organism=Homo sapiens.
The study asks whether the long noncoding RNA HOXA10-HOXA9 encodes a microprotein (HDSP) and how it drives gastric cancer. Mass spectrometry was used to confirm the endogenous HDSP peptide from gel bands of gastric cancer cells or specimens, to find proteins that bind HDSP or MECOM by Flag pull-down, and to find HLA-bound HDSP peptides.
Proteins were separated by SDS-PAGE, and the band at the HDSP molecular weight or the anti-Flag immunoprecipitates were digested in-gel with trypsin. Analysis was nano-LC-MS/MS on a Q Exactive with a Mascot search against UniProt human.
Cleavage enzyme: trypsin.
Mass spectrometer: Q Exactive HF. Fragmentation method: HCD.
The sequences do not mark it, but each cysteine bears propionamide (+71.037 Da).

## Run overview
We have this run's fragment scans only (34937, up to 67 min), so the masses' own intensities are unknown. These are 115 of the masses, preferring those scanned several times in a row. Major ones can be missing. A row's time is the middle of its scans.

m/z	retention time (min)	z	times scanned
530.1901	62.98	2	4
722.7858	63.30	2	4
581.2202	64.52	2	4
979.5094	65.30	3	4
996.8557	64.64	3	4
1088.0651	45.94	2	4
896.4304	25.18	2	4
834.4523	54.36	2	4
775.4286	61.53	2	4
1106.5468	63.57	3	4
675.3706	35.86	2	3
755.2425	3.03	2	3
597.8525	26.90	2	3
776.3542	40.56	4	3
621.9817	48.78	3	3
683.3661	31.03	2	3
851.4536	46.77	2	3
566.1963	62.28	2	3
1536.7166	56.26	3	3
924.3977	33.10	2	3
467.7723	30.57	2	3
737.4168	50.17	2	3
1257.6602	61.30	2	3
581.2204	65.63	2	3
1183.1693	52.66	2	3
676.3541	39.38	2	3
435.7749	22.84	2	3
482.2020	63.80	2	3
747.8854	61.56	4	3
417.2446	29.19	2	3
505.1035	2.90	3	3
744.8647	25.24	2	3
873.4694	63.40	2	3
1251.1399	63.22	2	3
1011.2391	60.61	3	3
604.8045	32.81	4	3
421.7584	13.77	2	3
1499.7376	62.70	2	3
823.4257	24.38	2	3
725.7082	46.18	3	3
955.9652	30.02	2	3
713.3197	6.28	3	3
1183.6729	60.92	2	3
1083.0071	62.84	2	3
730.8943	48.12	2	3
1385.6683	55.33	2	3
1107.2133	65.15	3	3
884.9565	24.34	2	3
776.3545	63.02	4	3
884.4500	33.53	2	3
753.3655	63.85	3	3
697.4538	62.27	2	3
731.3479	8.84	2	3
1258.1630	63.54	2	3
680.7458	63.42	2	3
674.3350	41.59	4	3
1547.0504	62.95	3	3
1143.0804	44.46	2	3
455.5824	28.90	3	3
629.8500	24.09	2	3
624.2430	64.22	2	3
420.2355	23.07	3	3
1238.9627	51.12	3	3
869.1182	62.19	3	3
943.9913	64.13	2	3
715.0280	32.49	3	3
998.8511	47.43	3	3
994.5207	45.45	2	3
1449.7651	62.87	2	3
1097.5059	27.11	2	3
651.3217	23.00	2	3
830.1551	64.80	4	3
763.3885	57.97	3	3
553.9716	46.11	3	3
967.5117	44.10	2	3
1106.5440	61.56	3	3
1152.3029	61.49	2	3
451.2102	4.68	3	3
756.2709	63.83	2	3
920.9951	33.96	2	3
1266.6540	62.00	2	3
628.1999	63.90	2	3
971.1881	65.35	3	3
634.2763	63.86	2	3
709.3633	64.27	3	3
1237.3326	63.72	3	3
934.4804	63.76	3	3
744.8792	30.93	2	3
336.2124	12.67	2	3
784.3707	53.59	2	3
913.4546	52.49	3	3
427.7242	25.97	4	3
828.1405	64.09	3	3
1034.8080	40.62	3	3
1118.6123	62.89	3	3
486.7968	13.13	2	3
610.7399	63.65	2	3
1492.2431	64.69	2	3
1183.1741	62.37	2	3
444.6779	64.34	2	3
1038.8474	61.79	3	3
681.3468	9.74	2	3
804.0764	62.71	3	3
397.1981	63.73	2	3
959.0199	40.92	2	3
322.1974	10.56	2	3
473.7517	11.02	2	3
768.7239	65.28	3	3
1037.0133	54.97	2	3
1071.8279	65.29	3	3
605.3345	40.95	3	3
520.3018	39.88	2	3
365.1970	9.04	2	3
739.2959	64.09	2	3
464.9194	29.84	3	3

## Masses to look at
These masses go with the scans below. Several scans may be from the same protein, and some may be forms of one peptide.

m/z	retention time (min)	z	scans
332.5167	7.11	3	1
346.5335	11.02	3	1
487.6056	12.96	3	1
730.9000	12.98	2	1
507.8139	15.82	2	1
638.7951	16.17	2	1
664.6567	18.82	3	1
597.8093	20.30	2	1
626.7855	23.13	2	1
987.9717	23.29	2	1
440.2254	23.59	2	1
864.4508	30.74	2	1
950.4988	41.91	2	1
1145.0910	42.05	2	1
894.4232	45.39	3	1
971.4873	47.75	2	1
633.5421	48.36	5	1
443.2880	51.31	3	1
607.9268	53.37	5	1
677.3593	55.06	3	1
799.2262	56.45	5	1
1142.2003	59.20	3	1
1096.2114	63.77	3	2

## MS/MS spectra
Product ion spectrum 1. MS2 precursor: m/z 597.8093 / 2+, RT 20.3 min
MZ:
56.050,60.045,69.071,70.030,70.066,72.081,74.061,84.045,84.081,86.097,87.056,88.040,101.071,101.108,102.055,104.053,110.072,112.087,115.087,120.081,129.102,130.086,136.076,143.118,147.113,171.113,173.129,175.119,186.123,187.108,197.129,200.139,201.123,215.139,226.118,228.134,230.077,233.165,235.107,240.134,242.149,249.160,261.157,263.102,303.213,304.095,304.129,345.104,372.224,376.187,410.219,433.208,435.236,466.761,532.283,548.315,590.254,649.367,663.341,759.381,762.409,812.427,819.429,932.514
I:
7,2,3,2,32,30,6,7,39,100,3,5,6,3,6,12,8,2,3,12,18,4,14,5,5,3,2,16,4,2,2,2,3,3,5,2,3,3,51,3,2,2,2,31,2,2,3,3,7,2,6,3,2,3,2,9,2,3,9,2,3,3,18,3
Best match: DFIGVDSTGKR, confident, 99%
Protein: Translation initiation factor eIF2B subunit gamma (EIF2B3, Q9NR50)
Annotated peaks: 60.045 = imm. S; 72.081 = imm. V; 74.061 = imm. T; 84.081 = imm. K-NH3; 86.097 = imm. L/I; 88.040 = a1; 101.108 = imm. K; 112.087 = imm. R-NH3; 120.081 = imm. F; 143.118 = internal-IG-CO; 171.113 = internal-IG; 175.119 = y1; 186.123 = internal-GK; 233.165 = internal-FI-CO; 235.107 = a2; 261.157 = internal-FI; 263.102 = b2; 303.213 = y2; 376.187 = b3; 410.219 = y8++; 433.208 = b4; 466.761 = y9++; 548.315 = y5; 663.341 = y6; 762.409 = y7; 819.429 = y8; 932.514 = y9

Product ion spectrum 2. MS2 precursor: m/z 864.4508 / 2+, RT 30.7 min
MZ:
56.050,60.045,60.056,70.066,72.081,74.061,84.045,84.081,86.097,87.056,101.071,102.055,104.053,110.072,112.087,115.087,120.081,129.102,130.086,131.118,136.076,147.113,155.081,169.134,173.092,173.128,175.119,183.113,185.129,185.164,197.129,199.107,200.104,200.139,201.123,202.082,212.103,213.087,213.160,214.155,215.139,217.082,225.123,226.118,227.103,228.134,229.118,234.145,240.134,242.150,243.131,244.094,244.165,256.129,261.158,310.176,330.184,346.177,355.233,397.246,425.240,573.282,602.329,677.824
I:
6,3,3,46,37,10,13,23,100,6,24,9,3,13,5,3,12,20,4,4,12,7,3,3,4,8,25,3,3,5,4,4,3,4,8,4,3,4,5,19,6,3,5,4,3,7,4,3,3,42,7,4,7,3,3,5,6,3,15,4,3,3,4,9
Best match: no reliable match

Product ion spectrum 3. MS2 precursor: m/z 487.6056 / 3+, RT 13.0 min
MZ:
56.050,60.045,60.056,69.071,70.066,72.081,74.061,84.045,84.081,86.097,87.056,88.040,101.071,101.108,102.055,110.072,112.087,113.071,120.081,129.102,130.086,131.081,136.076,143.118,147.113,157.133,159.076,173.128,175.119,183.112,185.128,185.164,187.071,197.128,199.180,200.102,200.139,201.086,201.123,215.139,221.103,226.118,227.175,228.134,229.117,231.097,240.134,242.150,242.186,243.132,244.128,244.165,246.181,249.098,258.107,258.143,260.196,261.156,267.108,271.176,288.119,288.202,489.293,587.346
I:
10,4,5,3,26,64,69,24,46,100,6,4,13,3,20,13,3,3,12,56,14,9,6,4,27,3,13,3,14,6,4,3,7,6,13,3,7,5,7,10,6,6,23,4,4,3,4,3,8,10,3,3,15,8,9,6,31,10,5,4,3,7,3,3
Best match: TGEALKTEENKIK, probable, 90%
Protein: Apoptosis inhibitor 5 (API5, Q9BZZ5)
Annotated peaks: 74.061 = y1++; 84.045 = imm. E-H2O; 84.081 = imm. K-NH3; 86.097 = imm. L/I; 87.056 = imm. N; 101.108 = imm. K; 102.055 = imm. E; 129.102 = y1-H2O; 130.086 = y1-NH3; 131.081 = a2; 147.113 = y1; 159.076 = b2; 242.186 = y2-H2O; 258.107 = internal-GEA; 260.196 = y2; 288.119 = b3; 587.346 = y10++

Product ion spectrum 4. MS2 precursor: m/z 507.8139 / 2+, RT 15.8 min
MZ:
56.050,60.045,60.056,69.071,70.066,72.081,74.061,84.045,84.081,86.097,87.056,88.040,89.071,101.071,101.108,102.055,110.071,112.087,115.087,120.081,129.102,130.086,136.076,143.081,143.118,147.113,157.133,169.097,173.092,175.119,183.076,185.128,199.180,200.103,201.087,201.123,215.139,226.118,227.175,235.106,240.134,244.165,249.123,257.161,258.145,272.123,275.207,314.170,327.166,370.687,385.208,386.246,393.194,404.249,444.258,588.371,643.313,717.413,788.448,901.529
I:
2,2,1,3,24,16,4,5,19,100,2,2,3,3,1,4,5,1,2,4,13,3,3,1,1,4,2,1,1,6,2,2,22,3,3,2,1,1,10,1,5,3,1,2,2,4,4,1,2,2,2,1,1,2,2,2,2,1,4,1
Best match: LILRDKEK, unlikely, 25%; or LVRELEKK, unlikely, 20%; or LIDRLEKK, unlikely, 15%; or IALLEEAKK, unlikely, 10%; or none of these, unlikely, 30%
Annotated peaks, taking the likeliest candidate: 84.045 = imm. E-H2O; 84.081 = imm. K-NH3; 86.097 = imm. L/I; 88.040 = imm. D; 101.108 = imm. K; 102.055 = imm. E; 112.087 = imm. R-NH3; 129.102 = y1-H2O; 130.086 = y1-NH3; 147.113 = y1; 199.180 = a2; 227.175 = b2; 258.145 = y2-H2O; 404.249 = y3

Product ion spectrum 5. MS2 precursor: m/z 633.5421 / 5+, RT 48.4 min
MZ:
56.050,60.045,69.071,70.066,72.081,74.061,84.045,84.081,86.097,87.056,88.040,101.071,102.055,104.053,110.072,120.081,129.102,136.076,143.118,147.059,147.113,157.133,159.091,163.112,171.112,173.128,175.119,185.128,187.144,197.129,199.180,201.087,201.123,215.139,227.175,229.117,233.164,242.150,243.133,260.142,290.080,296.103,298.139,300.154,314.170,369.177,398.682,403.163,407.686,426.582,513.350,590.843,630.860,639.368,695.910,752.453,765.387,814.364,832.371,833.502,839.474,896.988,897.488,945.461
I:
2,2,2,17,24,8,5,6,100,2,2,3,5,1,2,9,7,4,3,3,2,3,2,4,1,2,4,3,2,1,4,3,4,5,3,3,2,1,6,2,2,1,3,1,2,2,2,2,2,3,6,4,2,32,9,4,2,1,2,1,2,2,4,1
Best match: KDGNASGTTLLEALDCILPPTRPTDKPLR, probable, 90%
Protein: Elongation factor 1-alpha 1 (EEF1A1, P68104) (or a close relative)
Annotated peaks: 60.045 = imm. S; 70.066 = imm. P; 74.061 = imm. T; 84.045 = imm. E-H2O; 84.081 = imm. K-NH3; 86.097 = imm. L/I; 87.056 = imm. N; 88.040 = imm. D; 102.055 = imm. E; 157.133 = internal-AL-CO; 175.119 = y1; 185.128 = internal-AL; 187.144 = internal-TL-CO; 197.129 = internal-TL-H2O; 199.180 = internal-LL-CO; 201.087 = internal-EA; 201.123 = internal-LD-CO; 215.139 = internal-TL; 227.175 = internal-LL; 229.117 = internal-LD; 243.133 = internal-LE; 290.080 = internal-DC; 300.154 = internal-ALD; 314.170 = internal-LEA; 403.163 = internal-LDC; 407.686 = b9-H2O++; 426.582 = y11+++; 513.350 = y4; 590.843 = y10++; 630.860 = y11-NH3++; 639.368 = y11++; 695.910 = y12++; 752.453 = y13++; 814.364 = b9-H2O; 832.371 = b9; 839.474 = y14++; 896.988 = y15++; 897.488 = y15++ iso1; 945.461 = b10

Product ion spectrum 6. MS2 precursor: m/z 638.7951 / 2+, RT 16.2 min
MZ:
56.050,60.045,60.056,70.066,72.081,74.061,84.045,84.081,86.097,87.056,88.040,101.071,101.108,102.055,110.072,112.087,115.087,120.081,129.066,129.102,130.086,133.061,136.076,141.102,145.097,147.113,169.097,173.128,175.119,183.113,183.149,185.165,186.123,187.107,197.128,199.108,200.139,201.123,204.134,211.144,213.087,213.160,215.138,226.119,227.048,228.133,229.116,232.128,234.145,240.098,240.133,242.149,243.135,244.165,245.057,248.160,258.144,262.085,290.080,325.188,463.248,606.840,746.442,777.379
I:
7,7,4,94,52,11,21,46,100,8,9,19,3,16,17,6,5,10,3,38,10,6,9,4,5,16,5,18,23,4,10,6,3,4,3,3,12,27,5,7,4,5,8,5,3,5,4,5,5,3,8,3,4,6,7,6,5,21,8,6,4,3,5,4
Best match: DCPLNAEAASSK, probable, 90%
Protein: AP-1 complex subunit beta-1 (AP1B1, Q10567)
Annotated peaks: 60.045 = imm. S; 70.066 = imm. P; 84.045 = imm. E-H2O; 84.081 = imm. K-NH3; 86.097 = imm. L/I; 87.056 = imm. N; 88.040 = a1; 101.108 = imm. K; 102.055 = imm. E; 129.102 = y1-H2O; 130.086 = y1-NH3; 147.113 = y1; 234.145 = y2; 262.085 = a2; 290.080 = b2; 325.188 = internal-PLN; 463.248 = y5; 777.379 = y8

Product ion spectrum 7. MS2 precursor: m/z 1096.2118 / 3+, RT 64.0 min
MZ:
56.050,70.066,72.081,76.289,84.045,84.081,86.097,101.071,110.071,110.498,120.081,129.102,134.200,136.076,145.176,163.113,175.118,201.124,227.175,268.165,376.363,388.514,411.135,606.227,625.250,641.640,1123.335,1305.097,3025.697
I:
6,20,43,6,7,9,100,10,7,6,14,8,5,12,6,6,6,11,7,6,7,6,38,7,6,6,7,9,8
Best match: unknown

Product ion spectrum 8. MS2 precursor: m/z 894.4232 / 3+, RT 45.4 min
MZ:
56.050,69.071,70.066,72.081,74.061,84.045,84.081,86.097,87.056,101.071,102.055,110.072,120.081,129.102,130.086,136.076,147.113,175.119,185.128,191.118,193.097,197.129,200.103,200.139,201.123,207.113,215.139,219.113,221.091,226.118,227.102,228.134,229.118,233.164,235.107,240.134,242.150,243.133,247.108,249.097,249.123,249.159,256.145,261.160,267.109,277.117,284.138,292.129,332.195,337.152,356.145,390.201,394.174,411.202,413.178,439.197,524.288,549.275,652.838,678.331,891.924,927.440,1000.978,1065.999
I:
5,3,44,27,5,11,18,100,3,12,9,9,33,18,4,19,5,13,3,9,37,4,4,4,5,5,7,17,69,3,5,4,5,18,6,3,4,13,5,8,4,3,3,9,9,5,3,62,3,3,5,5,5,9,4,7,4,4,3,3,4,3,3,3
Best match: GYAFIEFASFEDAKEALNSCNKR, probable, 90%
Protein: Nucleolin (NCL, P19338)
Annotated peaks: 84.045 = imm. E-H2O; 84.081 = imm. K-NH3; 86.097 = imm. L/I; 87.056 = imm. N; 102.055 = imm. E; 120.081 = imm. F; 136.076 = imm. Y; 175.119 = y1; 185.128 = internal-AL; 191.118 = internal-AF-CO; 193.097 = a2; 200.139 = internal-AK; 207.113 = internal-YA-CO; 215.139 = internal-IE-CO; 219.113 = internal-AF; 221.091 = b2; 228.134 = internal-LN; 233.164 = internal-FI-CO; 235.107 = internal-YA; 243.133 = internal-IE; 249.123 = internal-EF-CO; 261.160 = internal-FI; 277.117 = internal-EF; 292.129 = b3; 332.195 = internal-AFI; 390.201 = internal-FIE; 411.202 = a4; 439.197 = b4; 652.838 = y11++; 678.331 = y5; 891.924 = y15++; 927.440 = y16++; 1000.978 = y17++

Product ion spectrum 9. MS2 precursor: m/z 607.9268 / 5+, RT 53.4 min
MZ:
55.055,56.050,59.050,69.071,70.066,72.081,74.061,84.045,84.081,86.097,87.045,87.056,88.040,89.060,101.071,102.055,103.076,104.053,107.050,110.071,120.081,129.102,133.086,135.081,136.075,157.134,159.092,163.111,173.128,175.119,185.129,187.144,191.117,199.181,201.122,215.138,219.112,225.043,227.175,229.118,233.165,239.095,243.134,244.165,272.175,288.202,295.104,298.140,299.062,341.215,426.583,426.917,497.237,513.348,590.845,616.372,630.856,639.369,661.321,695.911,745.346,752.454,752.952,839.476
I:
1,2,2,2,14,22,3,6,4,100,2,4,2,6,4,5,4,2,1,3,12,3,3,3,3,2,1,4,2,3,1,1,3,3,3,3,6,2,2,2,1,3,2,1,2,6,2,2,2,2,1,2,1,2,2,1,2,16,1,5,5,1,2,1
Compared with scan 5, the neutral mass is about 128.08 Da lighter. Shared peaks include that scan's y1, y4, y10++, y11++, y11+++, y12++, y13++ and y14++.
Best match: DGNASGTTLLEALDCILPPTRPTDKPLR, probable, 90%
Protein: Elongation factor 1-alpha 1 (EEF1A1, P68104) (or a close relative)
Annotated peaks: 70.066 = imm. P; 74.061 = imm. T; 84.045 = imm. E-H2O; 84.081 = imm. K-NH3; 86.097 = imm. L/I; 87.056 = imm. N; 88.040 = a1; 102.055 = imm. E; 157.134 = internal-AL-CO; 175.119 = y1; 185.129 = internal-AL; 187.144 = internal-TL-CO; 199.181 = internal-LL-CO; 201.122 = internal-LD-CO; 215.138 = internal-TL; 227.175 = internal-LL; 229.118 = internal-LD; 243.134 = internal-LE; 288.202 = y2; 426.583 = y11+++; 426.917 = y11+++ iso1; 513.348 = y4; 590.845 = y10++; 630.856 = y11-NH3++; 639.369 = y11++; 695.911 = y12++; 752.454 = y13++; 752.952 = y13++ iso1; 839.476 = y14++

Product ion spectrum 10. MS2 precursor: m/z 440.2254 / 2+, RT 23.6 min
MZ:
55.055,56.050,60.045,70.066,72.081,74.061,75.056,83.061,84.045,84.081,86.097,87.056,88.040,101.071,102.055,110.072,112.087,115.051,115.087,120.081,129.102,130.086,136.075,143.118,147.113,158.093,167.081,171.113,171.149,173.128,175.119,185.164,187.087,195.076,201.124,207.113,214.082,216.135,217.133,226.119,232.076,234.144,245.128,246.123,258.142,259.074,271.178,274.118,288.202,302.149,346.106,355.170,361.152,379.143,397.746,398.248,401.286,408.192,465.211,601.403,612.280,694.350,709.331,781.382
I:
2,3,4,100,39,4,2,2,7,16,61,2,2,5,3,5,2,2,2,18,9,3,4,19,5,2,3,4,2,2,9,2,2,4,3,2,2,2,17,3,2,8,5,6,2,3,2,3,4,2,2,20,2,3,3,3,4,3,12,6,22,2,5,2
Best match: GLPFGCSK, confident, 99%
Protein: Heterogeneous nuclear ribonucleoprotein H (HNRNPH1, P31943) (or a close relative)
Annotated peaks: 60.045 = imm. S; 70.066 = imm. P; 84.081 = imm. K-NH3; 86.097 = imm. L/I; 120.081 = imm. F; 129.102 = y1-H2O; 130.086 = y1-NH3; 143.118 = a2; 147.113 = y1; 171.113 = b2; 216.135 = y2-H2O; 217.133 = internal-PF-CO; 232.076 = internal-GC; 234.144 = y2; 245.128 = internal-PF; 302.149 = internal-PFG; 355.170 = y6++; 379.143 = internal-FGC; 408.192 = y3; 465.211 = y4; 612.280 = y5; 709.331 = y6

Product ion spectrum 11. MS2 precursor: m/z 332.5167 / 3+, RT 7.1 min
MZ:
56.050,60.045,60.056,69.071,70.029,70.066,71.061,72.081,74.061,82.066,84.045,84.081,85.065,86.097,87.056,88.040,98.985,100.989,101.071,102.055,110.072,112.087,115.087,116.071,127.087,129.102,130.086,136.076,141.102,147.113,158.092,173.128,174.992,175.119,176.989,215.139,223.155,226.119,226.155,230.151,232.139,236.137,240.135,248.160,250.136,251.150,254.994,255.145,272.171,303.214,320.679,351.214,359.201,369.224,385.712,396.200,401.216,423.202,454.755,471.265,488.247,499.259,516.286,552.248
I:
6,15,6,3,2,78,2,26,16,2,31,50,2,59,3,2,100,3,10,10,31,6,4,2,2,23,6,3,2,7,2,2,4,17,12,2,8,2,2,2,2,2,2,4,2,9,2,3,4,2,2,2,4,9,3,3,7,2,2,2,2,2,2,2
Best match: SSRPAQPPR, confident, 98%
Protein: Glycosylated lysosomal membrane protein (GLMP, Q8WWB7)
Annotated peaks: 60.045 = a1; 70.066 = imm. P; 84.045 = imm. Q-NH3; 101.071 = imm. Q; 112.087 = imm. R-NH3; 158.092 = y1-NH3; 175.119 = y1; 250.136 = b5++; 255.145 = y2-NH3; 272.171 = y2; 351.214 = y3-H2O; 369.224 = y3; 454.755 = y8++; 471.265 = a5; 499.259 = b5

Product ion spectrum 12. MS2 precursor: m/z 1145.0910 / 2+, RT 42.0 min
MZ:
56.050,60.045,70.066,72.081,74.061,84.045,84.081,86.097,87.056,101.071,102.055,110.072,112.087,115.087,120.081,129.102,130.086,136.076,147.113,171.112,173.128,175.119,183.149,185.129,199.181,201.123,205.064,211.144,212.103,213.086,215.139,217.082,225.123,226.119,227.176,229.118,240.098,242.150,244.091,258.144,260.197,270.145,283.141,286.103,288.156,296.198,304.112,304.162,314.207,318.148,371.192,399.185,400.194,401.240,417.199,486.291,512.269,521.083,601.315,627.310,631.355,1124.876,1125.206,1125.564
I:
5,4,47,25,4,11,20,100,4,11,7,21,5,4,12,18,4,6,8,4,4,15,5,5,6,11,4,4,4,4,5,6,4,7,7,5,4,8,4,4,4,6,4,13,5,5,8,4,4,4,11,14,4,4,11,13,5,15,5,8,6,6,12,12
Best match: ESSLILAVTPANM(+15.99)DLANSDALK, unlikely, 35%; or none of these, likely, 65%
Protein: Dynamin-2 (DNM2, P50570), if the peptide is right
Annotated peaks: 60.045 = imm. S; 70.066 = imm. P; 72.081 = imm. V; 74.061 = imm. T; 84.045 = imm. E-H2O; 84.081 = imm. K-NH3; 86.097 = imm. L/I; 87.056 = imm. N; 102.055 = a1; 129.102 = y1-H2O; 130.086 = y1-NH3; 147.113 = y1; 171.112 = internal-AV; 173.128 = internal-SL-CO; 185.129 = internal-LA; 199.181 = internal-LI-CO; 201.123 = internal-SL; 217.082 = b2; 227.176 = internal-LI; 229.118 = internal-DL; 260.197 = y2; 270.145 = internal-TPA; 283.141 = internal-PAN; 286.103 = b3-H2O; 288.156 = internal-SSL; 304.112 = b3; 314.207 = y3-NH3; 399.185 = b4-H2O; 401.240 = internal-SSLI; 417.199 = b4; 512.269 = b5-H2O

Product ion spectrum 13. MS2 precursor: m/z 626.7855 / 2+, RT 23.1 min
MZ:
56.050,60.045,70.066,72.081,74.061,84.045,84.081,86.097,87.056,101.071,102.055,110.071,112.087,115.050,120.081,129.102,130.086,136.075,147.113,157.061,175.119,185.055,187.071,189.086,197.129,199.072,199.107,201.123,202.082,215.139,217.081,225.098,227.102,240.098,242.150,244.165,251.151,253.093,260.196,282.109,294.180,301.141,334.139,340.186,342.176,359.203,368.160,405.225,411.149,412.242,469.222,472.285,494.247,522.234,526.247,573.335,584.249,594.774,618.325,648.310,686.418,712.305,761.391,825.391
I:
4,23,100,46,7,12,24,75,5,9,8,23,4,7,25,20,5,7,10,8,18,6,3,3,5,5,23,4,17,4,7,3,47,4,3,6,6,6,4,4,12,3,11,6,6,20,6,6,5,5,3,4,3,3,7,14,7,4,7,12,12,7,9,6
Best match: SNPEIQDFM(+15.99)R, confident, 99%
Protein: Beta-hexosaminidase subunit alpha (HEXA, P06865)
Annotated peaks: 60.045 = a1; 70.066 = imm. P; 84.045 = imm. E-H2O; 86.097 = imm. L/I; 87.056 = imm. N; 101.071 = imm. Q; 102.055 = imm. E; 112.087 = imm. R-NH3; 120.081 = imm. F; 175.119 = y1; 185.055 = b2-NH3; 202.082 = b2; 282.109 = b3-NH3; 340.186 = internal-PEI; 405.225 = y3-CH4SO; 411.149 = b4-NH3; 469.222 = y3; 494.247 = y8-CH4SO++; 526.247 = y8++; 584.249 = y4; 648.310 = y5-CH4SO; 712.305 = y5; 761.391 = y6-CH4SO; 825.391 = y6

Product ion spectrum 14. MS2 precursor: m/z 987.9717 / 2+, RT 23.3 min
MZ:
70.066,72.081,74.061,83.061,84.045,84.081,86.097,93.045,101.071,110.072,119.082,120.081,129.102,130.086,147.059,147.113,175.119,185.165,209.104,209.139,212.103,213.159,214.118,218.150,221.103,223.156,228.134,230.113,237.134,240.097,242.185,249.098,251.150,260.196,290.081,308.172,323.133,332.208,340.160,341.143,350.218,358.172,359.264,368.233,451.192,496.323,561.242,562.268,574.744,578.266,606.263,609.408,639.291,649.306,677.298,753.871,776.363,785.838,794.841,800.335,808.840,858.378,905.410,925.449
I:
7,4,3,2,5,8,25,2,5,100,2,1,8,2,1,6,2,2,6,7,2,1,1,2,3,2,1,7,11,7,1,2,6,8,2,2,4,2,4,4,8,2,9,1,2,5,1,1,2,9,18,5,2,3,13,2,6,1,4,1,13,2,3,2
Best match: (-17.03)-QQTQHAVEGDCDIHVLK, confident, 99%
Protein: Alpha-2-HS-glycoprotein (AHSG, P12763, Bos taurus), a common contaminant
Annotated peaks: 72.081 = imm. V; 74.061 = imm. T; 84.045 = a1; 84.081 = imm. K-NH3; 86.097 = imm. L/I; 101.071 = imm. Q; 110.072 = imm. H; 129.102 = y1-H2O; 130.086 = y1-NH3; 147.113 = y1; 185.165 = internal-VL-CO; 209.104 = internal-HA; 209.139 = internal-HV-CO; 212.103 = a2; 213.159 = internal-VL; 223.156 = internal-IH-CO; 230.113 = internal-QT; 237.134 = internal-HV; 240.097 = b2; 242.185 = y2-H2O; 251.150 = internal-IH; 260.196 = y2; 290.081 = internal-DC; 308.172 = internal-HAV; 323.133 = b3-H2O; 340.160 = internal-QTQ-H2O; 341.143 = b3; 350.218 = internal-IHV; 358.172 = internal-QTQ; 359.264 = y3; 451.192 = b4-H2O; 496.323 = y4; 578.266 = a5; 606.263 = b5; 609.408 = y5; 649.306 = a6; 677.298 = b6; 753.871 = y13++; 776.363 = b7; 808.840 = b14++; 858.378 = b15++; 905.410 = b8

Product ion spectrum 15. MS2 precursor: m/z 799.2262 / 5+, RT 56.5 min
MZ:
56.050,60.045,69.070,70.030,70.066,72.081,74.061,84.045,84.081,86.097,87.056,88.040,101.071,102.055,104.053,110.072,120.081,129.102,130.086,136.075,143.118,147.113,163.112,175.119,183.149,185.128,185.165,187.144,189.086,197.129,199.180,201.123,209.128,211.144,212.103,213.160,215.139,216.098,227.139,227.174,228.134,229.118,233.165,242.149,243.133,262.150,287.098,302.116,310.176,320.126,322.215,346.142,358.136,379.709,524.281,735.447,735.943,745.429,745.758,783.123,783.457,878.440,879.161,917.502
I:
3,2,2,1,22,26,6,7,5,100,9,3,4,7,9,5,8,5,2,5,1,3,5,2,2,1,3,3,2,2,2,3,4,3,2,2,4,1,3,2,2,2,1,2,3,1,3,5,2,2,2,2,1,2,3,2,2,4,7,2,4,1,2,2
Best match: DGNASGTTLLEALDCILPPTRPTDKPLRLPLQDVYK, possible, 60%; or none of these, possible, 40%
Protein: Elongation factor 1-alpha 1 (EEF1A1, P68104) (or a close relative), if the peptide is right
Annotated peaks: 60.045 = imm. S; 70.066 = imm. P; 72.081 = imm. V; 74.061 = y1++; 84.045 = imm. E-H2O; 84.081 = imm. K-NH3; 86.097 = imm. L/I; 87.056 = imm. N; 88.040 = a1; 101.071 = imm. Q; 102.055 = imm. E; 129.102 = y1-H2O; 130.086 = y1-NH3; 136.075 = imm. Y; 147.113 = y1; 183.149 = internal-LP-CO; 185.128 = internal-AL; 187.144 = internal-TL-CO; 197.129 = internal-TL-H2O; 199.180 = internal-LL-CO; 201.123 = internal-LD-CO; 211.144 = internal-LP; 215.139 = internal-TL; 216.098 = internal-ASG; 227.174 = internal-LL; 229.118 = internal-LD; 242.149 = internal-LQ; 243.133 = internal-LE; 287.098 = b3; 310.176 = y2; 358.136 = b4; 735.447 = y12++; 735.943 = y12++ iso1; 745.429 = y19+++; 745.758 = y19+++ iso1; 783.123 = y20+++; 783.457 = y20+++ iso1

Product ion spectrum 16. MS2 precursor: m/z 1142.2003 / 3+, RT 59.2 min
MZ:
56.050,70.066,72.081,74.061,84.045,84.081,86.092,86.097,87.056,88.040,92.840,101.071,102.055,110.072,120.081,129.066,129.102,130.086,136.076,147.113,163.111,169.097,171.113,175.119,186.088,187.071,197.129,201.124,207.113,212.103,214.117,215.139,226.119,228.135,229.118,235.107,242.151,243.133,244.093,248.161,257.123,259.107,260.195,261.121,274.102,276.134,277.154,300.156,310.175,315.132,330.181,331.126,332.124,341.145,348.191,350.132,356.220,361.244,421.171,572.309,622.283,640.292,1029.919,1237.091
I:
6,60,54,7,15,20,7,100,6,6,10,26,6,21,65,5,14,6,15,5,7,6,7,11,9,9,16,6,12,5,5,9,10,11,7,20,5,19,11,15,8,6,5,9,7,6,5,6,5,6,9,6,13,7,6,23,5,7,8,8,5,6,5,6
Best match: not identified

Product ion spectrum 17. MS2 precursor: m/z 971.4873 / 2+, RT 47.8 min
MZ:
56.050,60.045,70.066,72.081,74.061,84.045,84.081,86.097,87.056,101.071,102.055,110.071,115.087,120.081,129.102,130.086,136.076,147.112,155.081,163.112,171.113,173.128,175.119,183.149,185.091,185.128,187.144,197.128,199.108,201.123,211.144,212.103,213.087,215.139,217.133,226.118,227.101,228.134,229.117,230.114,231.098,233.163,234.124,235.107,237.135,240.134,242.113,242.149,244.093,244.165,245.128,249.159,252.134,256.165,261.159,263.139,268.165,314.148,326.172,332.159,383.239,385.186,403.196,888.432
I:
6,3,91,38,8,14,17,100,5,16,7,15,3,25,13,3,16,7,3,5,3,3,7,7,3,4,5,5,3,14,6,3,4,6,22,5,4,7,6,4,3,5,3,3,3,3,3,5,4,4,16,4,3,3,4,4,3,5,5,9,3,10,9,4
Best match: DIPFSAIYFPCYAHVK, probable, 90%
Protein: Electrogenic aspartate/glutamate antiporter SLC25A13, mitochondrial (SLC25A13, Q9UJS0)
Annotated peaks: 60.045 = imm. S; 70.066 = imm. P; 72.081 = imm. V; 84.081 = imm. K-NH3; 86.097 = imm. L/I; 110.071 = imm. H; 120.081 = imm. F; 129.102 = y1-H2O; 130.086 = y1-NH3; 136.076 = imm. Y; 147.112 = y1; 183.149 = internal-IP-CO; 185.128 = internal-AI; 201.123 = a2; 211.144 = internal-IP; 217.133 = internal-PF-CO; 229.117 = b2; 235.107 = internal-FS; 237.135 = internal-HV; 245.128 = internal-PF; 314.148 = internal-PFS-H2O; 326.172 = b3; 332.159 = internal-PFS; 383.239 = y3; 403.196 = internal-PFSA; 888.432 = y7

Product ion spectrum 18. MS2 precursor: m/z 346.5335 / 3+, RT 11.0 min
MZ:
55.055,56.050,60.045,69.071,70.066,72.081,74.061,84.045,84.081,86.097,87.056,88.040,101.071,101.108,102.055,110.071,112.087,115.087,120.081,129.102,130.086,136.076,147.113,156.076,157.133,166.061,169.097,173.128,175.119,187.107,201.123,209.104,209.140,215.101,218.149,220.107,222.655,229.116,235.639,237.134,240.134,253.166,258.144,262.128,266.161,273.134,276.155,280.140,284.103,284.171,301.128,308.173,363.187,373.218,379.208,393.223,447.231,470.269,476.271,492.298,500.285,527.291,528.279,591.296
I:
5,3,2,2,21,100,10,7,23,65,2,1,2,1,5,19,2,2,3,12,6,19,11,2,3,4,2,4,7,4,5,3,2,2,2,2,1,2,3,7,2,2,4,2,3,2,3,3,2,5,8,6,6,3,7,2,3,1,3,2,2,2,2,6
Best match: VHAALVYHK, confident, 99%
Protein: Nuclear inhibitor of protein phosphatase 1 (PPP1R8, Q12972)
Annotated peaks: 72.081 = imm. V; 74.061 = y1++; 84.081 = imm. K-NH3; 86.097 = imm. L/I; 101.108 = imm. K; 110.071 = imm. H; 129.102 = y1-H2O; 130.086 = y1-NH3; 136.076 = imm. Y; 147.113 = y1; 209.104 = internal-HA; 209.140 = a2; 237.134 = b2; 266.161 = y2-H2O; 273.134 = internal-YH-CO; 280.140 = internal-HAA; 284.171 = y2; 301.128 = internal-YH; 308.173 = b3; 379.208 = b4; 393.223 = internal-HAAL; 447.231 = y3; 492.298 = b5

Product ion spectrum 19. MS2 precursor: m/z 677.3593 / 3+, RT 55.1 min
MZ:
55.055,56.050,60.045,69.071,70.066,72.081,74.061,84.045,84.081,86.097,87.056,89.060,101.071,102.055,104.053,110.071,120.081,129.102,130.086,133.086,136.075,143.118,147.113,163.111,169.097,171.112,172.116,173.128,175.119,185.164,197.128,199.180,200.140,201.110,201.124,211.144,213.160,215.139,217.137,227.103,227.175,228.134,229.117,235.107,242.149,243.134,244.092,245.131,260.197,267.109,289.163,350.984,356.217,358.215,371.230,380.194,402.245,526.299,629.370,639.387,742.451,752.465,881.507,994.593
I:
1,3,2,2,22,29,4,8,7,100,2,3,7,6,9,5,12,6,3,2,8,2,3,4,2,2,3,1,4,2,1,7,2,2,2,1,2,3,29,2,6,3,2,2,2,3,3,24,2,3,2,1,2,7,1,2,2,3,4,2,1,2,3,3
Best match: ILLEALTCSDDRNLLNR, probable, 90%
Protein: Thyrotropin-releasing hormone-degrading ectoenzyme (TRHDE, Q9UKU6)
Annotated peaks: 60.045 = imm. S; 74.061 = imm. T; 84.045 = imm. E-H2O; 86.097 = imm. L/I; 87.056 = imm. N; 102.055 = imm. E; 175.119 = y1; 199.180 = a2; 227.175 = b2; 289.163 = y2; 356.217 = internal-LLE; 402.245 = y3; 629.370 = y5

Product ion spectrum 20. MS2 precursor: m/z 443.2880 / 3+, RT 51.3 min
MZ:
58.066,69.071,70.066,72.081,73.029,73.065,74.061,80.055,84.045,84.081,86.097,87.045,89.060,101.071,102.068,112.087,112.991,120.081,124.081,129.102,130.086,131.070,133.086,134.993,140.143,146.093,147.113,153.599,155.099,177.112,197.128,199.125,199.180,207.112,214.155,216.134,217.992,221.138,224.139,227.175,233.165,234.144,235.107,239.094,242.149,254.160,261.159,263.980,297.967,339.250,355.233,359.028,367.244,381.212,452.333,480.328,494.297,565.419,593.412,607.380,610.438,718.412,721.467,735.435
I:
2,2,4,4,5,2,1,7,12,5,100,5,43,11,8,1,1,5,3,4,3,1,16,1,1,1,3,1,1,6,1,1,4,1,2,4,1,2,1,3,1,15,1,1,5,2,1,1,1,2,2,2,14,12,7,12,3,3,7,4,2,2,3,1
Best match: RPLILQLIFSK, confident, 99%
Protein: Dynamin-2 (DNM2, P50570)
Annotated peaks: 70.066 = imm. P; 74.061 = y1++; 84.045 = imm. Q-NH3; 84.081 = imm. K-NH3; 86.097 = imm. L/I; 101.071 = imm. Q; 112.087 = imm. R-NH3; 120.081 = imm. F; 129.102 = y1-H2O; 130.086 = y1-NH3; 147.113 = y1; 199.180 = internal-LI-CO; 207.112 = internal-FS-CO; 214.155 = internal-LQ-CO; 216.134 = y2-H2O; 227.175 = internal-LI; 233.165 = internal-IF-CO; 234.144 = y2; 235.107 = internal-FS; 242.149 = internal-LQ; 254.160 = b2; 261.159 = internal-IF; 339.250 = a3; 355.233 = internal-ILQ; 367.244 = b3; 381.212 = y3; 452.333 = a4; 480.328 = b4; 494.297 = y4; 565.419 = a5; 593.412 = b5; 607.380 = y5; 718.412 = y6-NH3; 721.467 = b6; 735.435 = y6

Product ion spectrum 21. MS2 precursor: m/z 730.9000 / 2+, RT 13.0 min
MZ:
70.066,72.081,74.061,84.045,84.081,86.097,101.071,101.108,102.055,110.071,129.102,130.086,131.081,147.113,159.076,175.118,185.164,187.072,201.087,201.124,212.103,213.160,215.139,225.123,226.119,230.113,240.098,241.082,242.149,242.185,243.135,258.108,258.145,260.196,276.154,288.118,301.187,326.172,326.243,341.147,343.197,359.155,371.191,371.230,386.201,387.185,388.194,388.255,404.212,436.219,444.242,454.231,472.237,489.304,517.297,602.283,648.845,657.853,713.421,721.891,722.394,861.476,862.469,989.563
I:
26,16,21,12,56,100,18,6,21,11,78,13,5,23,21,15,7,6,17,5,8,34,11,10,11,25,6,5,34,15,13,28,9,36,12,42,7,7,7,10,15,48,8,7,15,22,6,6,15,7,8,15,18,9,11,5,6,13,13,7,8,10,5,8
The same neutral mass as scan 3, at another charge and at about the same time. Shared peaks include that scan's b2, b3, y1 and y2.
Best match: TGEALKTEENKIK, confident, 99%
Protein: Apoptosis inhibitor 5 (API5, Q9BZZ5)
Annotated peaks: 74.061 = a1; 84.045 = imm. E-H2O; 84.081 = imm. K-NH3; 86.097 = imm. L/I; 101.108 = imm. K; 102.055 = imm. E; 129.102 = y1-H2O; 130.086 = y1-NH3; 131.081 = a2; 147.113 = y1; 159.076 = b2; 240.098 = internal-GEA-H2O; 242.185 = y2-H2O; 258.108 = internal-GEA; 260.196 = y2; 288.118 = b3; 341.147 = b4-H2O; 359.155 = b4; 371.191 = internal-GEAL; 444.242 = a5; 454.231 = b5-H2O; 472.237 = b5; 648.845 = b12-H2O++; 657.853 = b12++; 721.891 = prec-H2O++; 722.394 = prec-NH3++; 861.476 = y7; 989.563 = y8

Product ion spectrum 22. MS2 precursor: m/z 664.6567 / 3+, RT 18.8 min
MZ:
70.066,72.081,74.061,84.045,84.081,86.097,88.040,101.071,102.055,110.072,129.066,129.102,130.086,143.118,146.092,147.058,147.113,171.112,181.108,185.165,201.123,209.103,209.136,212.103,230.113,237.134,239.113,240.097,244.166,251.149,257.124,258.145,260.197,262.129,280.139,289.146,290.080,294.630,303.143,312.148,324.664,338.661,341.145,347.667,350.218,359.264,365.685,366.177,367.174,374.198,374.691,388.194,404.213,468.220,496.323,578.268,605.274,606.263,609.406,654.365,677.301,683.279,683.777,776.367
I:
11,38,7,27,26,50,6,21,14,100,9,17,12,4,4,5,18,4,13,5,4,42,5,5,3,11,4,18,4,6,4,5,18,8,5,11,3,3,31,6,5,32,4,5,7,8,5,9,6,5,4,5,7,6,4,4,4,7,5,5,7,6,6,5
Relative to scan 14, this peptide measures about 17.02 Da heavier. Recurring here: that scan's y1, y2, y3, y4 and y5. Moved by the same mass: scan 14's b2 to 257.124.
Best match: QQTQHAVEGDCDIHVLK, confident, 99%
Protein: Alpha-2-HS-glycoprotein (AHSG, P12763, Bos taurus), a common contaminant
Annotated peaks: 72.081 = imm. V; 74.061 = y1++; 84.045 = imm. E-H2O; 84.081 = imm. K-NH3; 86.097 = imm. L/I; 88.040 = imm. D; 101.071 = a1; 102.055 = imm. E; 110.072 = imm. H; 129.102 = y1-H2O; 130.086 = y1-NH3; 143.118 = internal-AV-CO; 147.113 = y1; 171.112 = internal-AV; 181.108 = internal-HA-CO; 209.103 = internal-HA; 212.103 = internal-QT-H2O; 230.113 = internal-QT; 237.134 = internal-HV; 239.113 = b2-H2O; 240.097 = b2-NH3; 251.149 = internal-IH; 257.124 = b2; 260.197 = y2; 290.080 = internal-DC; 303.143 = b5-H2O++; 312.148 = b5++; 338.661 = b6-H2O++; 341.145 = b3-NH3; 347.667 = b6++; 350.218 = internal-IHV; 359.264 = y3; 366.177 = internal-DIH; 367.174 = internal-TQH; 388.194 = b7-H2O++; 468.220 = b4-H2O; 496.323 = y4; 605.274 = b5-H2O; 606.263 = b5-NH3; 609.406 = y5; 677.301 = b6-NH3; 683.279 = b12-H2O++; 683.777 = b12-H2O++ iso1; 776.367 = b7-NH3

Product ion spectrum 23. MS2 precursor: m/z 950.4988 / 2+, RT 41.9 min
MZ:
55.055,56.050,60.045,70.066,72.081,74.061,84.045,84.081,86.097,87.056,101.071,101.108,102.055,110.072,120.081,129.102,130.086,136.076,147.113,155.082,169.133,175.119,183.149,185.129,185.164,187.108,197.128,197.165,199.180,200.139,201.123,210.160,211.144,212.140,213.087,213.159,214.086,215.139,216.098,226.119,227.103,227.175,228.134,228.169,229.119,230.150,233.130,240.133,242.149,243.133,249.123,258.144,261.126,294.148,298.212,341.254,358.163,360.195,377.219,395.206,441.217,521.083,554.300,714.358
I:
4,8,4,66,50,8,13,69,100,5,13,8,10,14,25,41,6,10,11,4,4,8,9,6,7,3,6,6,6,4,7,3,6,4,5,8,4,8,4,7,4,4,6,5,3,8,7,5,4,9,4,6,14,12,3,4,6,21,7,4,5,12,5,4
Best match: KVLEDVTGEEFVLFM(+15.99)K, probable, 90%
Protein: Apoptosis inhibitor 5 (API5, Q9BZZ5)
Annotated peaks: 72.081 = imm. V; 74.061 = imm. T; 84.045 = imm. E-H2O; 84.081 = imm. K-NH3; 86.097 = imm. L/I; 101.108 = a1; 102.055 = imm. E; 120.081 = imm. F; 129.102 = y1-H2O; 130.086 = y1-NH3; 147.113 = y1; 210.160 = b2-H2O; 211.144 = b2-NH3; 228.169 = b2; 230.150 = y2-CH4SO; 240.133 = internal-VTG-H2O; 258.144 = internal-VTG; 294.148 = y2; 341.254 = b3; 358.163 = internal-LED; 377.219 = y3-CH4SO; 441.217 = y3; 554.300 = y4

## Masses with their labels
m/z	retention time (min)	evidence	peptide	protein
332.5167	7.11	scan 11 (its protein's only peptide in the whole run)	SSRPAQPPR	GLMP (rests on one peptide)
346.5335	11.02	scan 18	VHAALVYHK	PPP1R8
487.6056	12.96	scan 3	TGEALKTEENKIK	API5
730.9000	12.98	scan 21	TGEALKTEENKIK	API5
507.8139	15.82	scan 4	LILRDKEK (only a guess)	-
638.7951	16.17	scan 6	DCPLNAEAASSK	AP1B1
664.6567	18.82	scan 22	QQTQHAVEGDCDIHVLK	AHSG of Bos taurus, a contaminant
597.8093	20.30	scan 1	DFIGVDSTGKR	EIF2B3
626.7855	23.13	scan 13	SNPEIQDFM(+15.99)R	HEXA
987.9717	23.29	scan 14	(-17.03)-QQTQHAVEGDCDIHVLK	AHSG of Bos taurus, a contaminant
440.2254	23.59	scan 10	GLPFGCSK	HNRNPH1 (or a close relative)
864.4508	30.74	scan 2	no label	-
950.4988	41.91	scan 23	KVLEDVTGEEFVLFM(+15.99)K	API5
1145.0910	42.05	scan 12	ESSLILAVTPANM(+15.99)DLANSDALK (only a guess)	DNM2, if the peptide is right
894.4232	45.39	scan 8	GYAFIEFASFEDAKEALNSCNKR	NCL
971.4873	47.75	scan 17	DIPFSAIYFPCYAHVK	SLC25A13
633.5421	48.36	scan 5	KDGNASGTTLLEALDCILPPTRPTDKPLR	EEF1A1 (or a close relative)
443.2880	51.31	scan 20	RPLILQLIFSK	DNM2
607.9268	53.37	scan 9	DGNASGTTLLEALDCILPPTRPTDKPLR	EEF1A1 (or a close relative)
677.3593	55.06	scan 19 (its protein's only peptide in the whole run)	ILLEALTCSDDRNLLNR	TRHDE (rests on one peptide)
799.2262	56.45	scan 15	DGNASGTTLLEALDCILPPTRPTDKPLRLPLQDVYK (uncertain)	EEF1A1 (or a close relative), if the peptide is right
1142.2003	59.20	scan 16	no label	-
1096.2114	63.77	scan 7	no label	-

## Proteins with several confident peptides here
- Scans 3, 21 and 23: 2 peptides of Apoptosis inhibitor 5 (API5, Q9BZZ5). These scans cover residues 181-196 and 399-411 of its 524 residues.
- Scans 5 and 9: 2 peptides of Elongation factor 1-alpha 1 (EEF1A1, P68104). These scans cover residues 219-247 of its 462 residues. Each could also come from a close relative. Scan 15 may belong here too.